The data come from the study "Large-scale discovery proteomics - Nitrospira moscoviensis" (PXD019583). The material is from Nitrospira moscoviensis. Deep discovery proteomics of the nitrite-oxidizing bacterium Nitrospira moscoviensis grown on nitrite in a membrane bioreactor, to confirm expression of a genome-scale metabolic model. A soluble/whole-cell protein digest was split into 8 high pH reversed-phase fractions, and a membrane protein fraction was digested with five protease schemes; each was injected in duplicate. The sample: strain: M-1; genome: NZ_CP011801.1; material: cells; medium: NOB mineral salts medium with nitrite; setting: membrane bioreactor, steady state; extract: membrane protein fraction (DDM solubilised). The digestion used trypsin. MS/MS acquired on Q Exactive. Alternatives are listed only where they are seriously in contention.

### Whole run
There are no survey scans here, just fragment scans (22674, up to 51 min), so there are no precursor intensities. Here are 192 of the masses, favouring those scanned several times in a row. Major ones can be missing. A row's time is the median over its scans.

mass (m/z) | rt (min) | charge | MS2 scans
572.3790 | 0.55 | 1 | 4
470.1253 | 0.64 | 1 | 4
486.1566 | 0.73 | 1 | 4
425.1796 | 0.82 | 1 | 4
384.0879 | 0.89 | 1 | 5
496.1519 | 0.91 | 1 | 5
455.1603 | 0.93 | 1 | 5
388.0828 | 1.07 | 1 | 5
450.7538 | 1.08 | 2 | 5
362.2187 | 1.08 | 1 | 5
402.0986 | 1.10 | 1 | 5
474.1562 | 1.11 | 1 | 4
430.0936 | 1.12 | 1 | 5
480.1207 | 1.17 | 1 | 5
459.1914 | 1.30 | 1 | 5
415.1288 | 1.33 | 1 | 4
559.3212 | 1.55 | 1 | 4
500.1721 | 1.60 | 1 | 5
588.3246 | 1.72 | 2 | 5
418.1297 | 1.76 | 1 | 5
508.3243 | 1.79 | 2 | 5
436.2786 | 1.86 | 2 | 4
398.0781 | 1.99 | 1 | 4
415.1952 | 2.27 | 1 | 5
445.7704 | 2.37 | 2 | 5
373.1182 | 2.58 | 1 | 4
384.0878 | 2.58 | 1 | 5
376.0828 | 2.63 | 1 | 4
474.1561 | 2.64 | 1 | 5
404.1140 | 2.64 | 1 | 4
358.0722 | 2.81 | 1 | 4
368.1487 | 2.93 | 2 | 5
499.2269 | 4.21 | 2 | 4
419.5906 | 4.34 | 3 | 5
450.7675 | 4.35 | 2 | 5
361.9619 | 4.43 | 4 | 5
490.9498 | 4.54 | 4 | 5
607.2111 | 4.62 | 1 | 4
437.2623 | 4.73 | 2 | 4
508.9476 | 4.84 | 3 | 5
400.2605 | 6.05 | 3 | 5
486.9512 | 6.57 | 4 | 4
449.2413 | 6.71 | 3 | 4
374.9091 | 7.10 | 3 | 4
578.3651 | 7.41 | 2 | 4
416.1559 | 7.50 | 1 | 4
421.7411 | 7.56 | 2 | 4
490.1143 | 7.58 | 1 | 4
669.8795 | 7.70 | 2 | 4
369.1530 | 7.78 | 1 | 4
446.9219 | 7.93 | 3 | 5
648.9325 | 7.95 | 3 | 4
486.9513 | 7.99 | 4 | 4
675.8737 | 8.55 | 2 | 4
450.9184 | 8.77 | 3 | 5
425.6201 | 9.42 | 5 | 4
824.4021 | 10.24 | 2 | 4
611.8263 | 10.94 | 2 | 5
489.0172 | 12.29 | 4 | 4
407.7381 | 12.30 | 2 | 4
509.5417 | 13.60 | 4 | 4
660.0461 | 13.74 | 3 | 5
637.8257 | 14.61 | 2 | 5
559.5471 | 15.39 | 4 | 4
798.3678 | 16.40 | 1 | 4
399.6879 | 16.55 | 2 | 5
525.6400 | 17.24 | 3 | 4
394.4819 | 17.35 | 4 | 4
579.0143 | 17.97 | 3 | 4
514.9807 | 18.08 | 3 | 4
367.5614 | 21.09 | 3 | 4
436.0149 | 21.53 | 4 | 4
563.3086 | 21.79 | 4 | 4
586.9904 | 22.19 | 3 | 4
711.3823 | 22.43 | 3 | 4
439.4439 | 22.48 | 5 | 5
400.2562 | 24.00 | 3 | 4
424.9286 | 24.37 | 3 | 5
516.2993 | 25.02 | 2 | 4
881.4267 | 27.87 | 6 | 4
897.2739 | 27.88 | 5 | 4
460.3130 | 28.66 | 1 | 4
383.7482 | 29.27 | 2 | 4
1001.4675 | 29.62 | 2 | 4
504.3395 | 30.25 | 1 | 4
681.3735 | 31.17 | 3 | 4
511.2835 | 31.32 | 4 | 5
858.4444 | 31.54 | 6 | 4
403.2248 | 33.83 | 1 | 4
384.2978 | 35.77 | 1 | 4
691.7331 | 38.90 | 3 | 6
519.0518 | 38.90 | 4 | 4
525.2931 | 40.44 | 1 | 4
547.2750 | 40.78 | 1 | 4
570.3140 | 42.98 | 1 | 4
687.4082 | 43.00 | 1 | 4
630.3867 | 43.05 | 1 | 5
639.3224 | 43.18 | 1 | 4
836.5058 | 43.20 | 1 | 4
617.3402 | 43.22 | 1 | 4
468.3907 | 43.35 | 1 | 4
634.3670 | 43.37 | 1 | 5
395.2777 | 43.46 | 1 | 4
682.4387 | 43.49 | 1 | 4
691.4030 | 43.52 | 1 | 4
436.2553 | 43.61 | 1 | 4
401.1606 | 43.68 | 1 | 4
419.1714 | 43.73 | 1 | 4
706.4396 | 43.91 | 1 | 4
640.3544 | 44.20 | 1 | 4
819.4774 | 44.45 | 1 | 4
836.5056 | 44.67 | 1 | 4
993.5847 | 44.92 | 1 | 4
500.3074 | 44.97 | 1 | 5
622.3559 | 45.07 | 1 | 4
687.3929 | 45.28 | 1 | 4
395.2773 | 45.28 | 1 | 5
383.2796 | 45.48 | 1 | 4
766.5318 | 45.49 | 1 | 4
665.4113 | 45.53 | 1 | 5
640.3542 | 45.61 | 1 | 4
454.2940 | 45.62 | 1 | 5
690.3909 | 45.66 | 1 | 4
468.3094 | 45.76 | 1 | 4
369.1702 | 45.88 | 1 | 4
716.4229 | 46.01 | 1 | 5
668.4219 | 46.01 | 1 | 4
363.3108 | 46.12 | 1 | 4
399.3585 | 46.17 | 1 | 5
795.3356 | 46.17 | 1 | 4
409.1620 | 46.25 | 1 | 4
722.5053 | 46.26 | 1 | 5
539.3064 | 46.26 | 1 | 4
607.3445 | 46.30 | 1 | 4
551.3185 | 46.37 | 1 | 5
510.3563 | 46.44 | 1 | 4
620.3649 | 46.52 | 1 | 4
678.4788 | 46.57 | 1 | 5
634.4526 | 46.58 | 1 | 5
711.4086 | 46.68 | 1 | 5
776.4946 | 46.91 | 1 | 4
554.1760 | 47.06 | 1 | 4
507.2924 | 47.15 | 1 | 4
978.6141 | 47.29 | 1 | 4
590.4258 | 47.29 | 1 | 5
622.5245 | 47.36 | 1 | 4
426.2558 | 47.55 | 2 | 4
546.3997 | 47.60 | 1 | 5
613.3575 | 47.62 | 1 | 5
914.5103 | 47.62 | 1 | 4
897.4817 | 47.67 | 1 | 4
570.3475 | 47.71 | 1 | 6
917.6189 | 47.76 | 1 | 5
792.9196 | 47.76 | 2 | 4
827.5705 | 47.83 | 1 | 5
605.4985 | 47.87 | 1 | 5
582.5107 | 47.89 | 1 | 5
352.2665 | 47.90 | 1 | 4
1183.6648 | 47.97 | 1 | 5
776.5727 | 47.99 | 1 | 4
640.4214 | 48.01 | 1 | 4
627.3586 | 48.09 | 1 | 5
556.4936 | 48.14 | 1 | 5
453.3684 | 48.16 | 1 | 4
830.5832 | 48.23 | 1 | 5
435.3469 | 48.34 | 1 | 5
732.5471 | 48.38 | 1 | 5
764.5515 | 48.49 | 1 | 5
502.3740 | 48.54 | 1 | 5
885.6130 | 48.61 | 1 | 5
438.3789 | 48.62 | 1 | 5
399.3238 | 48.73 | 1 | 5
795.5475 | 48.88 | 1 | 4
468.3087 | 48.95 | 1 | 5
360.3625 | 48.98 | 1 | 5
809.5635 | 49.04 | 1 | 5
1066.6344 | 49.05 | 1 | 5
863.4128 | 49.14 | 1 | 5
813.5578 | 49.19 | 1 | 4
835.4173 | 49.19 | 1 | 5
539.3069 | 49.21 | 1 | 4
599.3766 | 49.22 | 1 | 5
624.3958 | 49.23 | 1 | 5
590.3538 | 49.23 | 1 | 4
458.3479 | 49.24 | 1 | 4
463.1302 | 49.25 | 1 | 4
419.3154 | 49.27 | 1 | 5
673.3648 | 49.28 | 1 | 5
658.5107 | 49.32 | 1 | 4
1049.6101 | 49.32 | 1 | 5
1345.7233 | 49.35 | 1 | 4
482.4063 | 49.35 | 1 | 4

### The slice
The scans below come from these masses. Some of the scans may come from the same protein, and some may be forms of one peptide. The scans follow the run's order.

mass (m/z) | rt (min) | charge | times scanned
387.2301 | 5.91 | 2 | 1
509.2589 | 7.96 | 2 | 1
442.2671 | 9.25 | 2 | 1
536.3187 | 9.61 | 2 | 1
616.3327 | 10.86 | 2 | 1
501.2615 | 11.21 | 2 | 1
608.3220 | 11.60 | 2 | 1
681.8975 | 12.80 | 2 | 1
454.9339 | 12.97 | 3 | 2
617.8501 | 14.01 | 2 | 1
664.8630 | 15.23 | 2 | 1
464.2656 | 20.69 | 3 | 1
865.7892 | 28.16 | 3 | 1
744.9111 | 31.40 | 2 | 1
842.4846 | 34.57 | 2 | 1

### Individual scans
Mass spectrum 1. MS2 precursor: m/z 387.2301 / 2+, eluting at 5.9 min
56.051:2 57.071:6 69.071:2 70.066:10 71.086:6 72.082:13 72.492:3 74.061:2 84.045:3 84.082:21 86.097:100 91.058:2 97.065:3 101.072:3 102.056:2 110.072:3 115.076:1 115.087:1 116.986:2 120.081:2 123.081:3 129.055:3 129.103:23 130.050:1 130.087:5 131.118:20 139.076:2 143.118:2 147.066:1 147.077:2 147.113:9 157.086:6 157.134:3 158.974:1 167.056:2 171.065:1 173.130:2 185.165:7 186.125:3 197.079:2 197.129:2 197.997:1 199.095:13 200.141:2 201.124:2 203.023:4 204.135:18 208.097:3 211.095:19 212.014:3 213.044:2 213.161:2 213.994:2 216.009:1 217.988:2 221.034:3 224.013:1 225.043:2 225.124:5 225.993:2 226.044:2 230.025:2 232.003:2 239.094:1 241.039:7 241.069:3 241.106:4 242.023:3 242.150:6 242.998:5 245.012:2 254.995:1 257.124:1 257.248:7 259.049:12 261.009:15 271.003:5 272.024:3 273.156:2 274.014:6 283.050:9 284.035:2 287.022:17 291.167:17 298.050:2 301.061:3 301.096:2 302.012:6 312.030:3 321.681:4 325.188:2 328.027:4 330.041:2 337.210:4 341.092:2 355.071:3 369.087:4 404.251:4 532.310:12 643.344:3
Ions assigned: immonium Q-NH3 at 84.045, immonium K-NH3 at 84.082, immonium L/I at 86.097, immonium Q at 101.072, y1-H2O at 129.103, y1-NH3 at 130.087, y1 at 147.113, y2-H2O at 186.125, y2 at 204.135, b2-NH3 at 225.124, b2 at 242.150, internal QGA at 257.124, y3-H2O at 273.156, y3 at 291.167, y7-H2O 2+ at 321.681, y4 at 404.251, y6 at 532.310, y7-NH3 at 643.344
Best candidate: LQGALSGK
Reliability: 0.98

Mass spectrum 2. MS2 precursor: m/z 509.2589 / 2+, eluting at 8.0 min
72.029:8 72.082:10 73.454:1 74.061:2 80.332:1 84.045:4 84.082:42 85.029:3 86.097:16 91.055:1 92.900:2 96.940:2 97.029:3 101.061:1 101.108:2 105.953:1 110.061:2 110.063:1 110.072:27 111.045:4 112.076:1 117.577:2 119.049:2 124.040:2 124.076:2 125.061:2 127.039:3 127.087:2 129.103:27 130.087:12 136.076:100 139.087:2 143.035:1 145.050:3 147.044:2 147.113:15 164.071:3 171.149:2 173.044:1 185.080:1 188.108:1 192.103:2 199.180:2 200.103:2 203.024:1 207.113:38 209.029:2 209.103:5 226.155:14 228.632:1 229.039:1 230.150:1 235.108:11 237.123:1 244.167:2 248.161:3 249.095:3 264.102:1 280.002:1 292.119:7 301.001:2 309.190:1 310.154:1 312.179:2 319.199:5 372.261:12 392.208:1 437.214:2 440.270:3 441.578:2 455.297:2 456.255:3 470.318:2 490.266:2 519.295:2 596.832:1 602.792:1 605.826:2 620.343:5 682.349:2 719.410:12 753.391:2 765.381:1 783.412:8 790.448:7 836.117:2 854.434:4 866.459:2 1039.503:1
Ions assigned: immonium T at 74.061, immonium K-NH3 at 84.082, immonium K at 101.108, y1-H2O at 129.103, y1-NH3 at 130.087, immonium Y at 136.076, y1 at 147.113, a2 at 207.113, internal PK at 226.155, b2 at 235.108, y3 at 372.261, y6 2+ at 392.208, y4-CH4SO at 455.297, y4 at 519.295, y5 at 620.343, y6-CH4SO at 719.410, y6 at 783.412, y7-CH4SO at 790.448, y7 at 854.434
Best candidate: YAYTM[Oxidation]PKK
Reliability: 0.99

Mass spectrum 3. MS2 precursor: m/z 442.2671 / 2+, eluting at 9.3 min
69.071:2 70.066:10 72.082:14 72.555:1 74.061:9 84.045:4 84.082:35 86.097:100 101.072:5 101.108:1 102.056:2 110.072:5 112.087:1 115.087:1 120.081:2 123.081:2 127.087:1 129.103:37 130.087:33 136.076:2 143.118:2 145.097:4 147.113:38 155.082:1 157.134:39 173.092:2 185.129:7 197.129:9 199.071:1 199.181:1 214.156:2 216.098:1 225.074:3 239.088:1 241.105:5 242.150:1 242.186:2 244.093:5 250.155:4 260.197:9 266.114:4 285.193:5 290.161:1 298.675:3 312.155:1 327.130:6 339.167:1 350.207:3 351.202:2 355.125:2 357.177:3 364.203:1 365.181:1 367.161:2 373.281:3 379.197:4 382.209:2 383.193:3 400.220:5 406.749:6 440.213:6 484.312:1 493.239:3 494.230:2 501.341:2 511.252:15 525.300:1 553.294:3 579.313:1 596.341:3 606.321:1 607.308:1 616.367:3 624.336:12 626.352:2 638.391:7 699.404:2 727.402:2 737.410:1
Ions assigned: none made
Best candidate: unidentified

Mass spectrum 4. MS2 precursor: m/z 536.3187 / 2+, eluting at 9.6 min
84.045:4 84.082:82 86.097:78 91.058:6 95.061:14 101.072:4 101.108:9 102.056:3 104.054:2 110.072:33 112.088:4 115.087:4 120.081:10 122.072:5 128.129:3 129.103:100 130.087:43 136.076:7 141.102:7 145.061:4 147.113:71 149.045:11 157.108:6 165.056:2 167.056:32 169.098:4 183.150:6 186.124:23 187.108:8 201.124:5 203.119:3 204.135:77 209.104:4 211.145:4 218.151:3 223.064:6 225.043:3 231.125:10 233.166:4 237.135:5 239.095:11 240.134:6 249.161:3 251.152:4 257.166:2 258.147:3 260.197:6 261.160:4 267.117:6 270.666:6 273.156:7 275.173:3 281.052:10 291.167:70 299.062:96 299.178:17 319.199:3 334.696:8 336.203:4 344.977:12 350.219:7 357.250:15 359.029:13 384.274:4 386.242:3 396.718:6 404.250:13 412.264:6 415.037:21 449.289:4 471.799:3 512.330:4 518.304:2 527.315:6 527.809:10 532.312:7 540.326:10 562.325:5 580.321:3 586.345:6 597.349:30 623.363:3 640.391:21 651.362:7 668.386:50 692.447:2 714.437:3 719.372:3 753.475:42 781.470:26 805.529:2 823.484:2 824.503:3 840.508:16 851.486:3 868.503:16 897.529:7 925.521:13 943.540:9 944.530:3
Relative to scan 1, this peptide measures about 298.18 Da heavier. Recurring here: that scan's y1, y2, y3, y4 and y6. Moved by the same mass: that scan's b2 to 540.326 (b5 here).
Ions assigned: immonium Q-NH3 at 84.045, immonium K-NH3 at 84.082, immonium L/I at 86.097, immonium Q at 101.072, immonium K at 101.108, immonium R-NH3 at 112.088, y1-H2O at 129.103, y1-NH3 at 130.087, internal SG at 145.061, y1 at 147.113, y2-H2O at 186.124, y2-NH3 at 187.108, internal LS at 201.124, y2 at 204.135, y6-NH3 2+ at 258.147, b5 2+ at 270.666, y3-H2O at 273.156, y3 at 291.167, b7 2+ at 334.696, a4 at 384.274, y4-H2O at 386.242, y4 at 404.250, b4 at 412.264, a5 at 512.330, parent-H2O 2+ at 527.315, parent-NH3 2+ at 527.809, y6 at 532.312, b5 at 540.326, b6-NH3 at 580.321, b6 at 597.349, a7 at 640.391, b7-NH3 at 651.362, b7 at 668.386, a8 at 753.475, b8 at 781.470, a9 at 840.508, b9 at 868.503, a10 at 897.529, b10 at 925.521
Best candidate: RAALQGALSGK
Reliability: 0.99

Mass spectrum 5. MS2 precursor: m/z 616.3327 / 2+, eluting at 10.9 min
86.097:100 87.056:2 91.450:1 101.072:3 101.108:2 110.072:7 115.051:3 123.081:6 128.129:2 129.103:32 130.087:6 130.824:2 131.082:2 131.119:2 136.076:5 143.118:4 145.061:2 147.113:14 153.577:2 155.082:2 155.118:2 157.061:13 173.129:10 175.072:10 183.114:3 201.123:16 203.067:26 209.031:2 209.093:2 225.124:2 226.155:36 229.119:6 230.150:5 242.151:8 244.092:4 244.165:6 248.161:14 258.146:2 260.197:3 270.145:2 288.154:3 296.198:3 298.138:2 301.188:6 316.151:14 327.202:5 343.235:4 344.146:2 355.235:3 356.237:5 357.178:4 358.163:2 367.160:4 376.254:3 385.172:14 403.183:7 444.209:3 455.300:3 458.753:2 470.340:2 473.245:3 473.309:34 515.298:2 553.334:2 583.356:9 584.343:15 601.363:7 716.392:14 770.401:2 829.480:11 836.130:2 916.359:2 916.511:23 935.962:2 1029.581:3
Ions assigned: immonium L/I at 86.097, immonium Q at 101.072, immonium K at 101.108, y1-H2O at 129.103, y1-NH3 at 130.087, y1 at 147.113, internal LS-CO at 173.129, a2 at 175.072, internal LS-H2O at 183.114, internal LS at 201.123, b2 at 203.067, internal PK at 226.155, internal DL at 229.119, y2-H2O at 230.150, internal DQ at 244.092, y2 at 248.161, a3 at 288.154, b3-H2O at 298.138, y5 2+ at 301.188, b3 at 316.151, internal PKT at 327.202, internal LDQ at 357.178, y3 at 376.254, b4-H2O at 385.172, b4 at 403.183, internal SLDQ at 444.209, y4-H2O at 455.300, y8 2+ at 458.753, y4 at 473.309, y9 2+ at 515.298, y5-H2O at 583.356, y5-NH3 at 584.343, y5 at 601.363, y6 at 716.392, y7 at 829.480, y8 at 916.511
Best candidate: SDLSLDQPKTK
Reliability: 0.99

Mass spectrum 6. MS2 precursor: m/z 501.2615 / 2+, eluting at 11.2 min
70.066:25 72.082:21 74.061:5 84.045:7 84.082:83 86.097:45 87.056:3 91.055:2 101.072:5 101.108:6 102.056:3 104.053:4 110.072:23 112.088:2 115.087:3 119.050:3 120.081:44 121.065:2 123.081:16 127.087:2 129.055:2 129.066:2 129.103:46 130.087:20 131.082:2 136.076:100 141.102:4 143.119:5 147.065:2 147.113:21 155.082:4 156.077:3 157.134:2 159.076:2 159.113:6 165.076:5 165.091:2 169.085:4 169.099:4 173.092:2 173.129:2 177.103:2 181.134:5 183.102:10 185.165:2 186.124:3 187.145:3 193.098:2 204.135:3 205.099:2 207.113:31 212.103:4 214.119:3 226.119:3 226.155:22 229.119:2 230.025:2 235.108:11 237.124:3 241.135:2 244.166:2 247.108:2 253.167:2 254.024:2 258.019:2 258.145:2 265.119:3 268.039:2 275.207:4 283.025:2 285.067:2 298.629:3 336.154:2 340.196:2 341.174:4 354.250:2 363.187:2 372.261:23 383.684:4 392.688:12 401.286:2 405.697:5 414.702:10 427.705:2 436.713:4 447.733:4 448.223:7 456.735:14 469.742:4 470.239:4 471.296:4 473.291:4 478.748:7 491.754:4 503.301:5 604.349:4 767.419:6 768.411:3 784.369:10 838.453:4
Relative to scan 2, the neutral mass is about 15.99 Da lighter. Shared peaks include that scan's b2, y1 and y3. Moved by the same mass: scan 2's y4 to 503.301, y5 to 604.349, y6 to 767.419, y7 to 838.453.
Ions assigned: immonium P at 70.066, immonium T at 74.061, immonium K-NH3 at 84.082, immonium K at 101.108, immonium M at 104.053, y1-H2O at 129.103, y1-NH3 at 130.087, immonium Y at 136.076, y1 at 147.113, a2 at 207.113, b2 at 235.108, y2 at 275.207, internal AYT at 336.154, y3-H2O at 354.250, y3 at 372.261, y4 at 503.301, y5 at 604.349, y6 at 767.419, y7 at 838.453
Best candidate: YAYTMPKK
Reliability: 0.95

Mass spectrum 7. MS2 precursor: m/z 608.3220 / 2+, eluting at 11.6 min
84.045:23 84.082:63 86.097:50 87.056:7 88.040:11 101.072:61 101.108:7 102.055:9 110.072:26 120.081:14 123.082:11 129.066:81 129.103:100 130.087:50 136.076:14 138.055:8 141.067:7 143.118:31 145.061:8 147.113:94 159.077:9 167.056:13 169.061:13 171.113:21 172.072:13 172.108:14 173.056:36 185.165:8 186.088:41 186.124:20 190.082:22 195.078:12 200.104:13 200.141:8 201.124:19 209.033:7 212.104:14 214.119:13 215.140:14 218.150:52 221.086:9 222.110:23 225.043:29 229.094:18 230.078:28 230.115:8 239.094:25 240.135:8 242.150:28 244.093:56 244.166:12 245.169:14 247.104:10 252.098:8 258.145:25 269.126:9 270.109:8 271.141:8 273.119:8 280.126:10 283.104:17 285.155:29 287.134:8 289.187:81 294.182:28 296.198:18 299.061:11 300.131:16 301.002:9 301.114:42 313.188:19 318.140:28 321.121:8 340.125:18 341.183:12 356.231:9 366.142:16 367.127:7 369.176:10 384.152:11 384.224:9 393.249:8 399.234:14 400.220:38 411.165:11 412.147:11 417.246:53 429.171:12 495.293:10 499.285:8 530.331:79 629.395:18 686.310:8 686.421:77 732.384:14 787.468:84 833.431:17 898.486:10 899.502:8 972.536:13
Ions assigned: immonium Q-NH3 at 84.045, immonium K-NH3 at 84.082, immonium L/I at 86.097, immonium D at 88.040, a2 at 101.072, immonium K at 101.108, b2 at 129.066, y1-H2O at 129.103, y1-NH3 at 130.087, internal TG-H2O at 141.067, internal GD-CO at 145.061, y1 at 147.113, internal TG at 159.077, internal QA-CO at 172.108, internal GD at 173.056, internal GQ at 186.088, internal QA at 200.104, y2-H2O at 200.141, y2-NH3 at 201.124, internal QT-H2O at 212.104, y2 at 218.150, internal GDG at 230.078, internal QT at 230.115, internal TGV-H2O at 240.135, internal LQ at 242.150, b3 at 244.093, internal TGV at 258.145, internal GQT-H2O at 269.126, internal QAA at 271.141, a4 at 273.119, b4-H2O at 283.104, internal GQT at 287.134, y3 at 289.187, b4 at 301.114, internal LQA at 313.188, internal LQAA at 384.224, y4-H2O at 399.234, y4-NH3 at 400.220, b5-H2O at 411.165, b5-NH3 at 412.147, y4 at 417.246, b5 at 429.171, y5 at 530.331, y6 at 629.395, b8 at 686.310, y7 at 686.421, y8 at 787.468
Best candidate: AGDGQTGVLQAAK
Reliability: 0.99

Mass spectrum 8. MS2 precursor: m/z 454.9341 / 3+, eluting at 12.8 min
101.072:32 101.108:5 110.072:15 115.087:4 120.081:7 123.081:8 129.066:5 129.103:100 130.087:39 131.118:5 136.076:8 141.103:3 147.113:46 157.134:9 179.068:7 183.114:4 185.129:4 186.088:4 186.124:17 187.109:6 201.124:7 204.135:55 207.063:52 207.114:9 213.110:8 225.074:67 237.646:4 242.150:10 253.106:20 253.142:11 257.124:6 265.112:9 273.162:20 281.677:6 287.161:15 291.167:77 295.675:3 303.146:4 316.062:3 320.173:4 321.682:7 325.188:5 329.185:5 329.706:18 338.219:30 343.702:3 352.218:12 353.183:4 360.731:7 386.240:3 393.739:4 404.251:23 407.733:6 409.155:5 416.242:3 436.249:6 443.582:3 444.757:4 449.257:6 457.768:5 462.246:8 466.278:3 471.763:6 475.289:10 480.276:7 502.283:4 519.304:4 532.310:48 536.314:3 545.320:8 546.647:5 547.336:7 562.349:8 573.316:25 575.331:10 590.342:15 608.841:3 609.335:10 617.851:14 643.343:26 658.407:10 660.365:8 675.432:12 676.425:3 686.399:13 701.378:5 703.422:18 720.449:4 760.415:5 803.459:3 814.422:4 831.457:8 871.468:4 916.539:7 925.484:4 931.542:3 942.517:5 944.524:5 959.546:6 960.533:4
Against scan 4, this peptide measures about 291.16 Da heavier. Recurring here: that scan's y1, y2, y3, y4 and y6. Shifted by that mass, divided by the ion's charge: that scan's b4 to 703.422 (b6 here), b5 2+ to 416.242 (b7 2+ here), b7 to 959.546 (b9 here), b7 2+ to 480.276 (b9 2+ here).
Ions assigned: immonium Q at 101.072, a1 at 101.108, internal GA at 129.066, y1-H2O at 129.103, y1-NH3 at 130.087, immonium Y at 136.076, y1 at 147.113, internal AL-CO at 157.134, internal LS-H2O at 183.114, internal AL at 185.129, internal QG at 186.088, y2-H2O at 186.124, y2-NH3 at 187.109, internal LS at 201.124, y2 at 204.135, internal LQ at 242.150, internal QGA at 257.124, b5-NH3 2+ at 287.161, y3 at 291.167, b5 2+ at 295.675, internal YR at 320.173, y7-H2O 2+ at 321.682, internal GALS at 329.185, b6-NH3 2+ at 343.702, b6 2+ at 352.218, y4-H2O at 386.240, y4 at 404.251, b7-NH3 2+ at 407.733, b7 2+ at 416.242, b8 2+ at 444.757, parent-NH3 3+ at 449.257, internal YRAA at 462.246, b9-NH3 2+ at 471.763, y5 at 475.289, b9 2+ at 480.276, b4-NH3 at 502.283, b4 at 519.304, y6 at 532.310, y11 2+ at 536.314, a5 at 562.349, b5-NH3 at 573.316, b5 at 590.342, b12 2+ at 608.841, y12-NH3 2+ at 609.335, y12 2+ at 617.851, y7-NH3 at 643.343, y7 at 660.365, a6 at 675.432, b6-NH3 at 686.399, b6 at 703.422, b9-NH3 at 942.517, b9 at 959.546
Best candidate: KYRAALQGALSGK
Reliability: 0.99

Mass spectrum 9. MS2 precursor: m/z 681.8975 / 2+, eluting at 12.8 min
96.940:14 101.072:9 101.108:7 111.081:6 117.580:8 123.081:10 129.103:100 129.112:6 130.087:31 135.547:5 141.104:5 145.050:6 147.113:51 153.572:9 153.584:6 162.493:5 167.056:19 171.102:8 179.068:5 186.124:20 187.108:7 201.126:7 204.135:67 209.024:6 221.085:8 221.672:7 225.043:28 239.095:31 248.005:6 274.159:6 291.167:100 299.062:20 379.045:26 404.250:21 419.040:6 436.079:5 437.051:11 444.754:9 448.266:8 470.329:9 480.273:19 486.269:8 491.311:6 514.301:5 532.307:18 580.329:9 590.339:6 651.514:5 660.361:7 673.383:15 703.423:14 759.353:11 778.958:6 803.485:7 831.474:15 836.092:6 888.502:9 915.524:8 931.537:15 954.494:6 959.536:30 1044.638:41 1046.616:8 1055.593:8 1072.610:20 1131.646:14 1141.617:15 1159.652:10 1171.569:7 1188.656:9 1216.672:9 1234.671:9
The same neutral mass as scan 8, at another charge and at about the same time. Shared peaks include scan 8's b9, b9 2+, y1, y2, y3, y4, y6 and y7.
Ions assigned: immonium Q at 101.072, a1 at 101.108, y1-H2O at 129.103, immonium R at 129.112, y1-NH3 at 130.087, y1 at 147.113, y2-H2O at 186.124, y2-NH3 at 187.108, y2 at 204.135, b2-H2O at 274.159, y3 at 291.167, y4 at 404.250, b8 2+ at 444.754, b3 at 448.266, b9 2+ at 480.273, y6-H2O at 514.301, y6 at 532.307, b11 2+ at 580.329, b5 at 590.339, y7 at 660.361, parent-NH3 2+ at 673.383, b6 at 703.423, a7 at 803.485, b7 at 831.474, b8 at 888.502, y10 at 915.524, b9 at 959.536, b10-NH3 at 1055.593, b10 at 1072.610, b11 at 1159.652, b12 at 1216.672, y12 at 1234.671
Best candidate: KYRAALQGALSGK
Reliability: 0.99

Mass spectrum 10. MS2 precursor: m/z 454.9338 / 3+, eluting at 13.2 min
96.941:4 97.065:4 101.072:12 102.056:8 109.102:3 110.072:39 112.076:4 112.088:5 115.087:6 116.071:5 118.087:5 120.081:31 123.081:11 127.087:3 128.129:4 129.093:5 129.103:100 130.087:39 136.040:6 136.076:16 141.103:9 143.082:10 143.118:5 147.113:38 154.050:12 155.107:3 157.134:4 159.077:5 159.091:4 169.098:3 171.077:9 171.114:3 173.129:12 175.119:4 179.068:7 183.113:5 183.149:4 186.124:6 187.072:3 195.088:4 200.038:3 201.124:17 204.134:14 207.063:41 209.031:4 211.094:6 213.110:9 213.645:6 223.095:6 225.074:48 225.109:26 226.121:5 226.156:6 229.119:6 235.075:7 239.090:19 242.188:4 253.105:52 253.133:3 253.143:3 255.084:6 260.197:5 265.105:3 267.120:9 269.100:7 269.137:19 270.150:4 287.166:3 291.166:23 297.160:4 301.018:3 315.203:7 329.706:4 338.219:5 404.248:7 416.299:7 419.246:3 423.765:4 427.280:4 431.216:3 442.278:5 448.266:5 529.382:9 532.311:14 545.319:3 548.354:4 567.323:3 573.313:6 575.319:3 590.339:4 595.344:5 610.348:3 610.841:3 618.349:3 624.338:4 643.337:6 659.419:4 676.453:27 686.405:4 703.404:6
Same neutral mass as scan 9, in a different charge state and at about the same time. Recurring here: that scan's b3, b5, y1, y2, y3, y4 and y6.
Ions assigned: immonium Q at 101.072, immonium R-NH3 at 112.088, y1-H2O at 129.103, y1-NH3 at 130.087, immonium Y at 136.076, y1 at 147.113, y2-H2O at 186.124, y2 at 204.134, b5-NH3 2+ at 287.166, y3 at 291.166, y4 at 404.248, b3 at 448.266, y6 at 532.311, b5-NH3 at 573.313, b5 at 590.339, y7-NH3 at 643.337, b6-NH3 at 686.405
Best candidate: KYRAALQGALSGK
Reliability: 0.99

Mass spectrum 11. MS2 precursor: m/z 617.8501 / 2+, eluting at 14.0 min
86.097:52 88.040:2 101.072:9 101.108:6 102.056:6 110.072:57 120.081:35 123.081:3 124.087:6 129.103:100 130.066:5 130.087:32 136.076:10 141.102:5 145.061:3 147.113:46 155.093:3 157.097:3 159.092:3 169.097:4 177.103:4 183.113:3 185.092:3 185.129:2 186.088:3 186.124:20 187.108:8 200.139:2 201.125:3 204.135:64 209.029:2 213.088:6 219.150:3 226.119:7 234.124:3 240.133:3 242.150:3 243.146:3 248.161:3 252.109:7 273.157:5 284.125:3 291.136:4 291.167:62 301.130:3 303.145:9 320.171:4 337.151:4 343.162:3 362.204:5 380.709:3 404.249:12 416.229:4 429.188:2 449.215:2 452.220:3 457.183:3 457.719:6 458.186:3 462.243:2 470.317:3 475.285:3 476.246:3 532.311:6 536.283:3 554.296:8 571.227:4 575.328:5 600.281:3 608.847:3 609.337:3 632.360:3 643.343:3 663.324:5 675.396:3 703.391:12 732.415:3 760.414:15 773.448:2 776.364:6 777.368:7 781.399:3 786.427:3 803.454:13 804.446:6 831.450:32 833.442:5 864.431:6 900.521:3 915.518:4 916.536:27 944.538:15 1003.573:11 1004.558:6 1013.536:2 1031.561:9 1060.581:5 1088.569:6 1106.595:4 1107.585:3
Against scan 10, this peptide measures about 128.09 Da lighter. Recurring here: that scan's y1, y2, y3, y4 and y6. Moved by the same mass: that scan's b3 to 320.171 (b2 here), b5 to 462.243 (b4 here).
Ions assigned: immonium L/I at 86.097, immonium Q at 101.072, immonium K at 101.108, y1-H2O at 129.103, y1-NH3 at 130.087, immonium Y at 136.076, internal SG at 145.061, y1 at 147.113, internal LS-H2O at 183.113, internal AL at 185.129, internal QG at 186.088, y2-H2O at 186.124, y2-NH3 at 187.108, internal LS at 201.125, y2 at 204.135, internal LQ at 242.150, y3-H2O at 273.157, y3 at 291.167, b2-NH3 at 303.145, b2 at 320.171, b7 2+ at 380.709, y4 at 404.249, b8 2+ at 416.229, b4 at 462.243, y5 at 475.285, y6 at 532.311, b11-NH3 2+ at 536.283, b5 at 575.328, parent-H2O 2+ at 608.847, parent-NH3 2+ at 609.337, y7-NH3 at 643.343, a6 at 675.396, b6 at 703.391, a7 at 732.415, b7 at 760.414, y8 at 773.448, a8 at 803.454, b8 at 831.450, y10 at 915.518, a9 at 916.536, b9 at 944.538, a10 at 1003.573, b10-H2O at 1013.536, b10 at 1031.561, b11 at 1088.569
Best candidate: YRAALQGALSGK
Reliability: 0.99

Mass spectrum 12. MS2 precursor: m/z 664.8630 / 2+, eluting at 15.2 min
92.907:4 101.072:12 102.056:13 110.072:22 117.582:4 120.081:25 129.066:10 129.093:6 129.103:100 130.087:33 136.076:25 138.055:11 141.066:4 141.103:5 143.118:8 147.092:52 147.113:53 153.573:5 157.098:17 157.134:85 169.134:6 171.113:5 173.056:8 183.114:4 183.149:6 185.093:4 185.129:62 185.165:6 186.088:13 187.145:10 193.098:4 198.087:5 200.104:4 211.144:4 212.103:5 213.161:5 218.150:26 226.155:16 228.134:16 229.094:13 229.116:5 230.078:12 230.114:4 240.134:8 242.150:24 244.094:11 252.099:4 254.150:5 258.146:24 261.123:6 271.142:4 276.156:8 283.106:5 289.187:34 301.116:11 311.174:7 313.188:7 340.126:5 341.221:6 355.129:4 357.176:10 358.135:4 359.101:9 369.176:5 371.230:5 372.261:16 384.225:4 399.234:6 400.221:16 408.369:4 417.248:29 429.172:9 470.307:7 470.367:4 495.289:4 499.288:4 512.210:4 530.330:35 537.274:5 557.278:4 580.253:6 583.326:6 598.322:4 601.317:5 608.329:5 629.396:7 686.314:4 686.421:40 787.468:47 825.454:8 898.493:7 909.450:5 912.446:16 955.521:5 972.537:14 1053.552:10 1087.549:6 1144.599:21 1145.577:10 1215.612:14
Against scan 7, this peptide measures about 113.08 Da heavier. Shared peaks include that scan's y1, y2, y3, y4, y5, y6, y7 and y8. Moved by the same mass: that scan's b2 to 242.150 (b3 here), b3 to 357.176 (b4 here).
Ions assigned: immonium Q at 101.072, internal AG at 129.066, y1-H2O at 129.103, y1-NH3 at 130.087, y1 at 147.113, internal GV at 157.098, a2 at 157.134, internal GD at 173.056, b2 at 185.129, internal VL-CO at 185.165, internal GQ at 186.088, internal QA at 200.104, internal QT-H2O at 212.103, internal VL at 213.161, y2 at 218.150, internal GDG at 230.078, internal QT at 230.114, internal TGV-H2O at 240.134, b3 at 242.150, internal AGD at 244.094, internal TGV at 258.146, internal QAA at 271.142, y3 at 289.187, internal DGQ at 301.116, internal LQA at 313.188, internal VLQ at 341.221, b4 at 357.176, internal GDGQ at 358.135, internal TGVL at 371.230, internal LQAA at 384.225, y4-H2O at 399.234, y4-NH3 at 400.221, y4 at 417.248, y5 at 530.330, y6 at 629.396, y7 at 686.421, y8 at 787.468, y9-NH3 at 898.493, y10-NH3 at 955.521, y12 at 1144.599
Best candidate: IAGDGQTGVLQAAK
Reliability: 0.99

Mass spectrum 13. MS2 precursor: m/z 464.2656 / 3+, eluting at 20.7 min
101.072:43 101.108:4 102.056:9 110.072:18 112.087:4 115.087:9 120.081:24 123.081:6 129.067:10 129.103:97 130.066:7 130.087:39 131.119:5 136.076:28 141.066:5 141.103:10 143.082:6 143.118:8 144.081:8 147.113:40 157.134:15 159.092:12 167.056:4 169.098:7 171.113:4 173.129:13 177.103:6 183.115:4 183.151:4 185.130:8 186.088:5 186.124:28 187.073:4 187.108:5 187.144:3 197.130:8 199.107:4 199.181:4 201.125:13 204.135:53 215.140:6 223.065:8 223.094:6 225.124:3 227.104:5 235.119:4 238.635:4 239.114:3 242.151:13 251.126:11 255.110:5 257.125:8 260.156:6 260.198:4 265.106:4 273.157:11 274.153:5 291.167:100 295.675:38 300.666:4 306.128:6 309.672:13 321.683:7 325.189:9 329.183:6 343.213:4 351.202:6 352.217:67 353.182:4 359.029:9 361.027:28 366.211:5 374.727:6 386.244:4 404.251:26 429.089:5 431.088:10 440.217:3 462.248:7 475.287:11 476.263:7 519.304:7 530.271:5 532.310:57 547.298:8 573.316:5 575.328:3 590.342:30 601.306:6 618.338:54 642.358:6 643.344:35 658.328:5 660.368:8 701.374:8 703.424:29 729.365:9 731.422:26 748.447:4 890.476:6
Compared with scan 8, the neutral mass is about 27.99 Da heavier. Shared peaks include scan 8's y1, y2, y3, y4, y5, y6 and y7. Moved by the same mass, divided by the ion's charge: that scan's b4 to 547.298, b5 to 618.338, b5 2+ to 309.672, b6 to 731.422, b6 2+ to 366.211.
Ions assigned: immonium Q at 101.072, immonium K at 101.108, immonium R-NH3 at 112.087, internal AA-CO at 115.087, internal GA at 129.067, a1 at 129.103, y1-NH3 at 130.087, immonium Y at 136.076, internal AA at 143.082, y1 at 147.113, internal AL-CO at 157.134, internal LS-CO at 173.129, internal LS-H2O at 183.115, internal AL at 185.130, internal QG at 186.088, y2-H2O at 186.124, y2-NH3 at 187.108, internal LS at 201.125, y2 at 204.135, b3 2+ at 238.635, internal LQ at 242.151, internal QGA at 257.125, y3-H2O at 273.157, b4 2+ at 274.153, y3 at 291.167, b5-H2O 2+ at 300.666, b5 2+ at 309.672, y7-H2O 2+ at 321.683, internal GALS at 329.183, b6 2+ at 366.211, y4-H2O at 386.244, y4 at 404.251, internal YRAA at 462.248, y5 at 475.287, b3 at 476.263, a4 at 519.304, b4-NH3 at 530.271, y6 at 532.310, b4 at 547.298, a5 at 590.342, b5-NH3 at 601.306, b5 at 618.338, y7-H2O at 642.358, y7-NH3 at 643.344, y7 at 660.368, a6 at 703.424, b6 at 731.422
Best candidate: [Formyl]-KYRAALQGALSGK
Reliability: 0.65
Next best: K[Formyl]YRAALQGALSGK, probability 0.25

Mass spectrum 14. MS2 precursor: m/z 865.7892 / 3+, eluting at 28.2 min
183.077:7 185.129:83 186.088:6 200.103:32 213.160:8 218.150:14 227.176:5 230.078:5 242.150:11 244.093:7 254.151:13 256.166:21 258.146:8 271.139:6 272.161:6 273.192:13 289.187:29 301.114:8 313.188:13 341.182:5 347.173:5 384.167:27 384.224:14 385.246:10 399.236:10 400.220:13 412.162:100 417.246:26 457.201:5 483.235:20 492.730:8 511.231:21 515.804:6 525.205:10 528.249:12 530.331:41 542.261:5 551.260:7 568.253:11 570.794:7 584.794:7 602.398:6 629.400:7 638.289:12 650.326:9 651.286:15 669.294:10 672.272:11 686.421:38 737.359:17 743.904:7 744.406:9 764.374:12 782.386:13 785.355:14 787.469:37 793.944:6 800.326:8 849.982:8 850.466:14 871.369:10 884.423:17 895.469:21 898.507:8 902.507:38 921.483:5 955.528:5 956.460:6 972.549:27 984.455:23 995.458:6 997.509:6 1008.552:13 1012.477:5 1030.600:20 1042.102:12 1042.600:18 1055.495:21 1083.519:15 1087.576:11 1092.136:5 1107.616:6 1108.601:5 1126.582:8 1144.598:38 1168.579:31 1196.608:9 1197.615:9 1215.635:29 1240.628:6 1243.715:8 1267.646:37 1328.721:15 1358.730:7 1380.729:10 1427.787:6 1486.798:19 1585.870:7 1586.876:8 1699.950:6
Relative to scan 12, the neutral mass is about 1266.63 Da heavier. Recurring here: that scan's y2, y3, y4, y5, y6, y7, y8 and y12.
Ions assigned: b2 at 185.129, internal GQ at 186.088, internal AQ at 200.103, internal LV at 213.160, y2 at 218.150, internal GGD at 230.078, internal LQ at 242.150, internal AGD at 244.093, b3 at 256.166, internal TGV at 258.146, internal QAA at 271.139, y3-NH3 at 272.161, y3 at 289.187, internal DGQ at 301.114, internal LAQ at 313.188, internal AQF at 347.173, b4 at 384.224, y4-H2O at 399.236, y4-NH3 at 400.220, y4 at 417.246, b10 2+ at 492.730, b11 2+ at 528.249, y5 at 530.331, b12 2+ at 584.794, y6 at 629.400, y7 at 686.421, y8 at 787.469, y9-NH3 at 898.507, y10-NH3 at 955.528, a10 at 956.460, y10 at 972.549, b10 at 984.455, b11 at 1055.495, y11 at 1087.576, y12-H2O at 1126.582, y12 at 1144.598, b12 at 1168.579, y13-H2O at 1197.615, y13 at 1215.635, b13 at 1267.646, y14 at 1328.721, b14 at 1380.729, y15 at 1427.787
Best candidate: ALAQFSGGDHALVIAGDGQTGVLQAAK
Reliability: 0.99

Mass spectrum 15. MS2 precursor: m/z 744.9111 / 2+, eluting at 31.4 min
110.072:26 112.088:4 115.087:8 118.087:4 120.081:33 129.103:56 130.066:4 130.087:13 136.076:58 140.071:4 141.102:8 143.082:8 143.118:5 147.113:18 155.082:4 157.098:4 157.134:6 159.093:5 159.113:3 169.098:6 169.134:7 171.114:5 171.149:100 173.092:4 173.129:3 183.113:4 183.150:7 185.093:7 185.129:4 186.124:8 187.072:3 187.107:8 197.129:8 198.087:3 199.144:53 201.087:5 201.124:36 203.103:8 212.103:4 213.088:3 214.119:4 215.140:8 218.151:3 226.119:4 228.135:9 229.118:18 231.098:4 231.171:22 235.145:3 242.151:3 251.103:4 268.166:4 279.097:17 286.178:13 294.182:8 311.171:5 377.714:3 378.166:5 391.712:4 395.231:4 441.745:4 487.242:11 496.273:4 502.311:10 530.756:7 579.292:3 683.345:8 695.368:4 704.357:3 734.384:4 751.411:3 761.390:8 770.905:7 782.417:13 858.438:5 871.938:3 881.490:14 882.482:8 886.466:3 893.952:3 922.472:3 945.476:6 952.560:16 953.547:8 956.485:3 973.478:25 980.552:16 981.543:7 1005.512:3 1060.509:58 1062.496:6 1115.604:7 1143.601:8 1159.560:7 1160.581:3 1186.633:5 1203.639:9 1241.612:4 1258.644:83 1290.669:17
Ions assigned: immonium R-NH3 at 112.088, y1 at 118.087, immonium Y at 136.076, a2 at 171.149, b2 at 199.144, y2 at 231.171, b3-H2O at 268.166, b3 at 286.178, internal VYD at 378.166, y8 2+ at 496.273, y12 2+ at 695.368, y6-H2O at 704.357, b8 at 881.490, a9 at 952.560, b9 at 980.552, b10 at 1143.601, y10-NH3 at 1186.633, y10 at 1203.639, b11-NH3 at 1241.612, b11 at 1258.644, y11 at 1290.669
Best candidate: VVSPDRLNVYDIV
Reliability: 0.99

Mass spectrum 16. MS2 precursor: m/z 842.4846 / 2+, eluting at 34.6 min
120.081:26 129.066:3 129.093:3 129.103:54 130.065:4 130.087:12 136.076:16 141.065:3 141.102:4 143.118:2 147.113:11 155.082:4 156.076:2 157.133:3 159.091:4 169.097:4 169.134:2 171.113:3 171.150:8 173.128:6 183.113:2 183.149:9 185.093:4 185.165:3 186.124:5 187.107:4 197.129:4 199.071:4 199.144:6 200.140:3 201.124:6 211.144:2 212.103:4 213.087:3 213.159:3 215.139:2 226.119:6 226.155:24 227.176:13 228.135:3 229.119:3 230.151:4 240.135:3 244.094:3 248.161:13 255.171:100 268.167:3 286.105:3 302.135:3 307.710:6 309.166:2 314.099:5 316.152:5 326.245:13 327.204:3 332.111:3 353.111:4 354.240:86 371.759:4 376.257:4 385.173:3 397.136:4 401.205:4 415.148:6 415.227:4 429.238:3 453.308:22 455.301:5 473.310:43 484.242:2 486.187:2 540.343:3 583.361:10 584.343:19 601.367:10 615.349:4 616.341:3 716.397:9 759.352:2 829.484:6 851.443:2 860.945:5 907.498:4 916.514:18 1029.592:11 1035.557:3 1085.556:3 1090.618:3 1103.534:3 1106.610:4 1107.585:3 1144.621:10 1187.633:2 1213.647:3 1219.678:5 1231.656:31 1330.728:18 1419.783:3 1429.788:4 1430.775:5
Compared with scan 5, the neutral mass is about 452.30 Da heavier. Recurring here: that scan's y1, y2, y3, y4, y5, y6, y7 and y8.
Ions assigned: y1-H2O at 129.103, y1-NH3 at 130.087, y1 at 147.113, internal VS-H2O at 169.097, internal VV-CO at 171.150, internal LS-CO at 173.128, internal LS-H2O at 183.113, internal IV-CO at 185.165, internal VS at 187.107, internal VV at 199.144, internal LS at 201.124, internal IV at 213.159, internal QP at 226.119, internal PK at 226.155, a2 at 227.176, internal DL at 229.119, y2-H2O at 230.151, internal DQ at 244.094, y2 at 248.161, b2 at 255.171, internal VSD at 302.135, internal SDL at 316.152, a3 at 326.245, internal PKT at 327.204, b3 at 354.240, y3 at 376.257, internal VVSD at 401.205, internal DLSL at 429.238, b4 at 453.308, y4-H2O at 455.301, y4 at 473.310, b5 at 540.343, y5-H2O at 583.361, y5-NH3 at 584.343, y5 at 601.367, y6 at 716.397, y7 at 829.484, y8 at 916.514, y9 at 1029.592, y10 at 1144.621, y11-H2O at 1213.647, y11 at 1231.656, y12 at 1330.728, b13-NH3 at 1419.783, y13 at 1429.788
Best candidate: [Formyl]-LIVVSDLSLDQPKTK
Reliability: 0.90

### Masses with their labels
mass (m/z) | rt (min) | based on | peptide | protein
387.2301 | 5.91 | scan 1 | LQGALSGK | rplD
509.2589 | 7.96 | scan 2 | YAYTM[Oxidation]PKK | rplD
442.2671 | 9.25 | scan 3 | no label | -
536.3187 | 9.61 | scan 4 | RAALQGALSGK | rplD
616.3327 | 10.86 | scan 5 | SDLSLDQPKTK | rplD
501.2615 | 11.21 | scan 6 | YAYTMPKK | rplD
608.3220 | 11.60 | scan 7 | AGDGQTGVLQAAK | rplD
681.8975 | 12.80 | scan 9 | KYRAALQGALSGK | rplD
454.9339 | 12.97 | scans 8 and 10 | KYRAALQGALSGK | rplD
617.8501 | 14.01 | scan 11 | YRAALQGALSGK | rplD
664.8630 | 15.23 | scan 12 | IAGDGQTGVLQAAK | rplD
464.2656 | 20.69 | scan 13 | [Formyl]-KYRAALQGALSGK (site uncertain) | rplD
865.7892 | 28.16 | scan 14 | ALAQFSGGDHALVIAGDGQTGVLQAAK | rplD
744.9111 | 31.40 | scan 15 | VVSPDRLNVYDIV | rplD
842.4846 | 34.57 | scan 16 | [Formyl]-LIVVSDLSLDQPKTK | rplD

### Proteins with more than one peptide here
- Scans 1, 2, 4, 5, 6, 7, 8, 9, 10, 11, 12, 13, 14, 15 and 16: 11 peptides of Large ribosomal subunit protein uL4 (rplD, A0A0K2G9L7). These scans cover residues 97-117, 123-137, 142-168 and 175-187 of its 207 residues.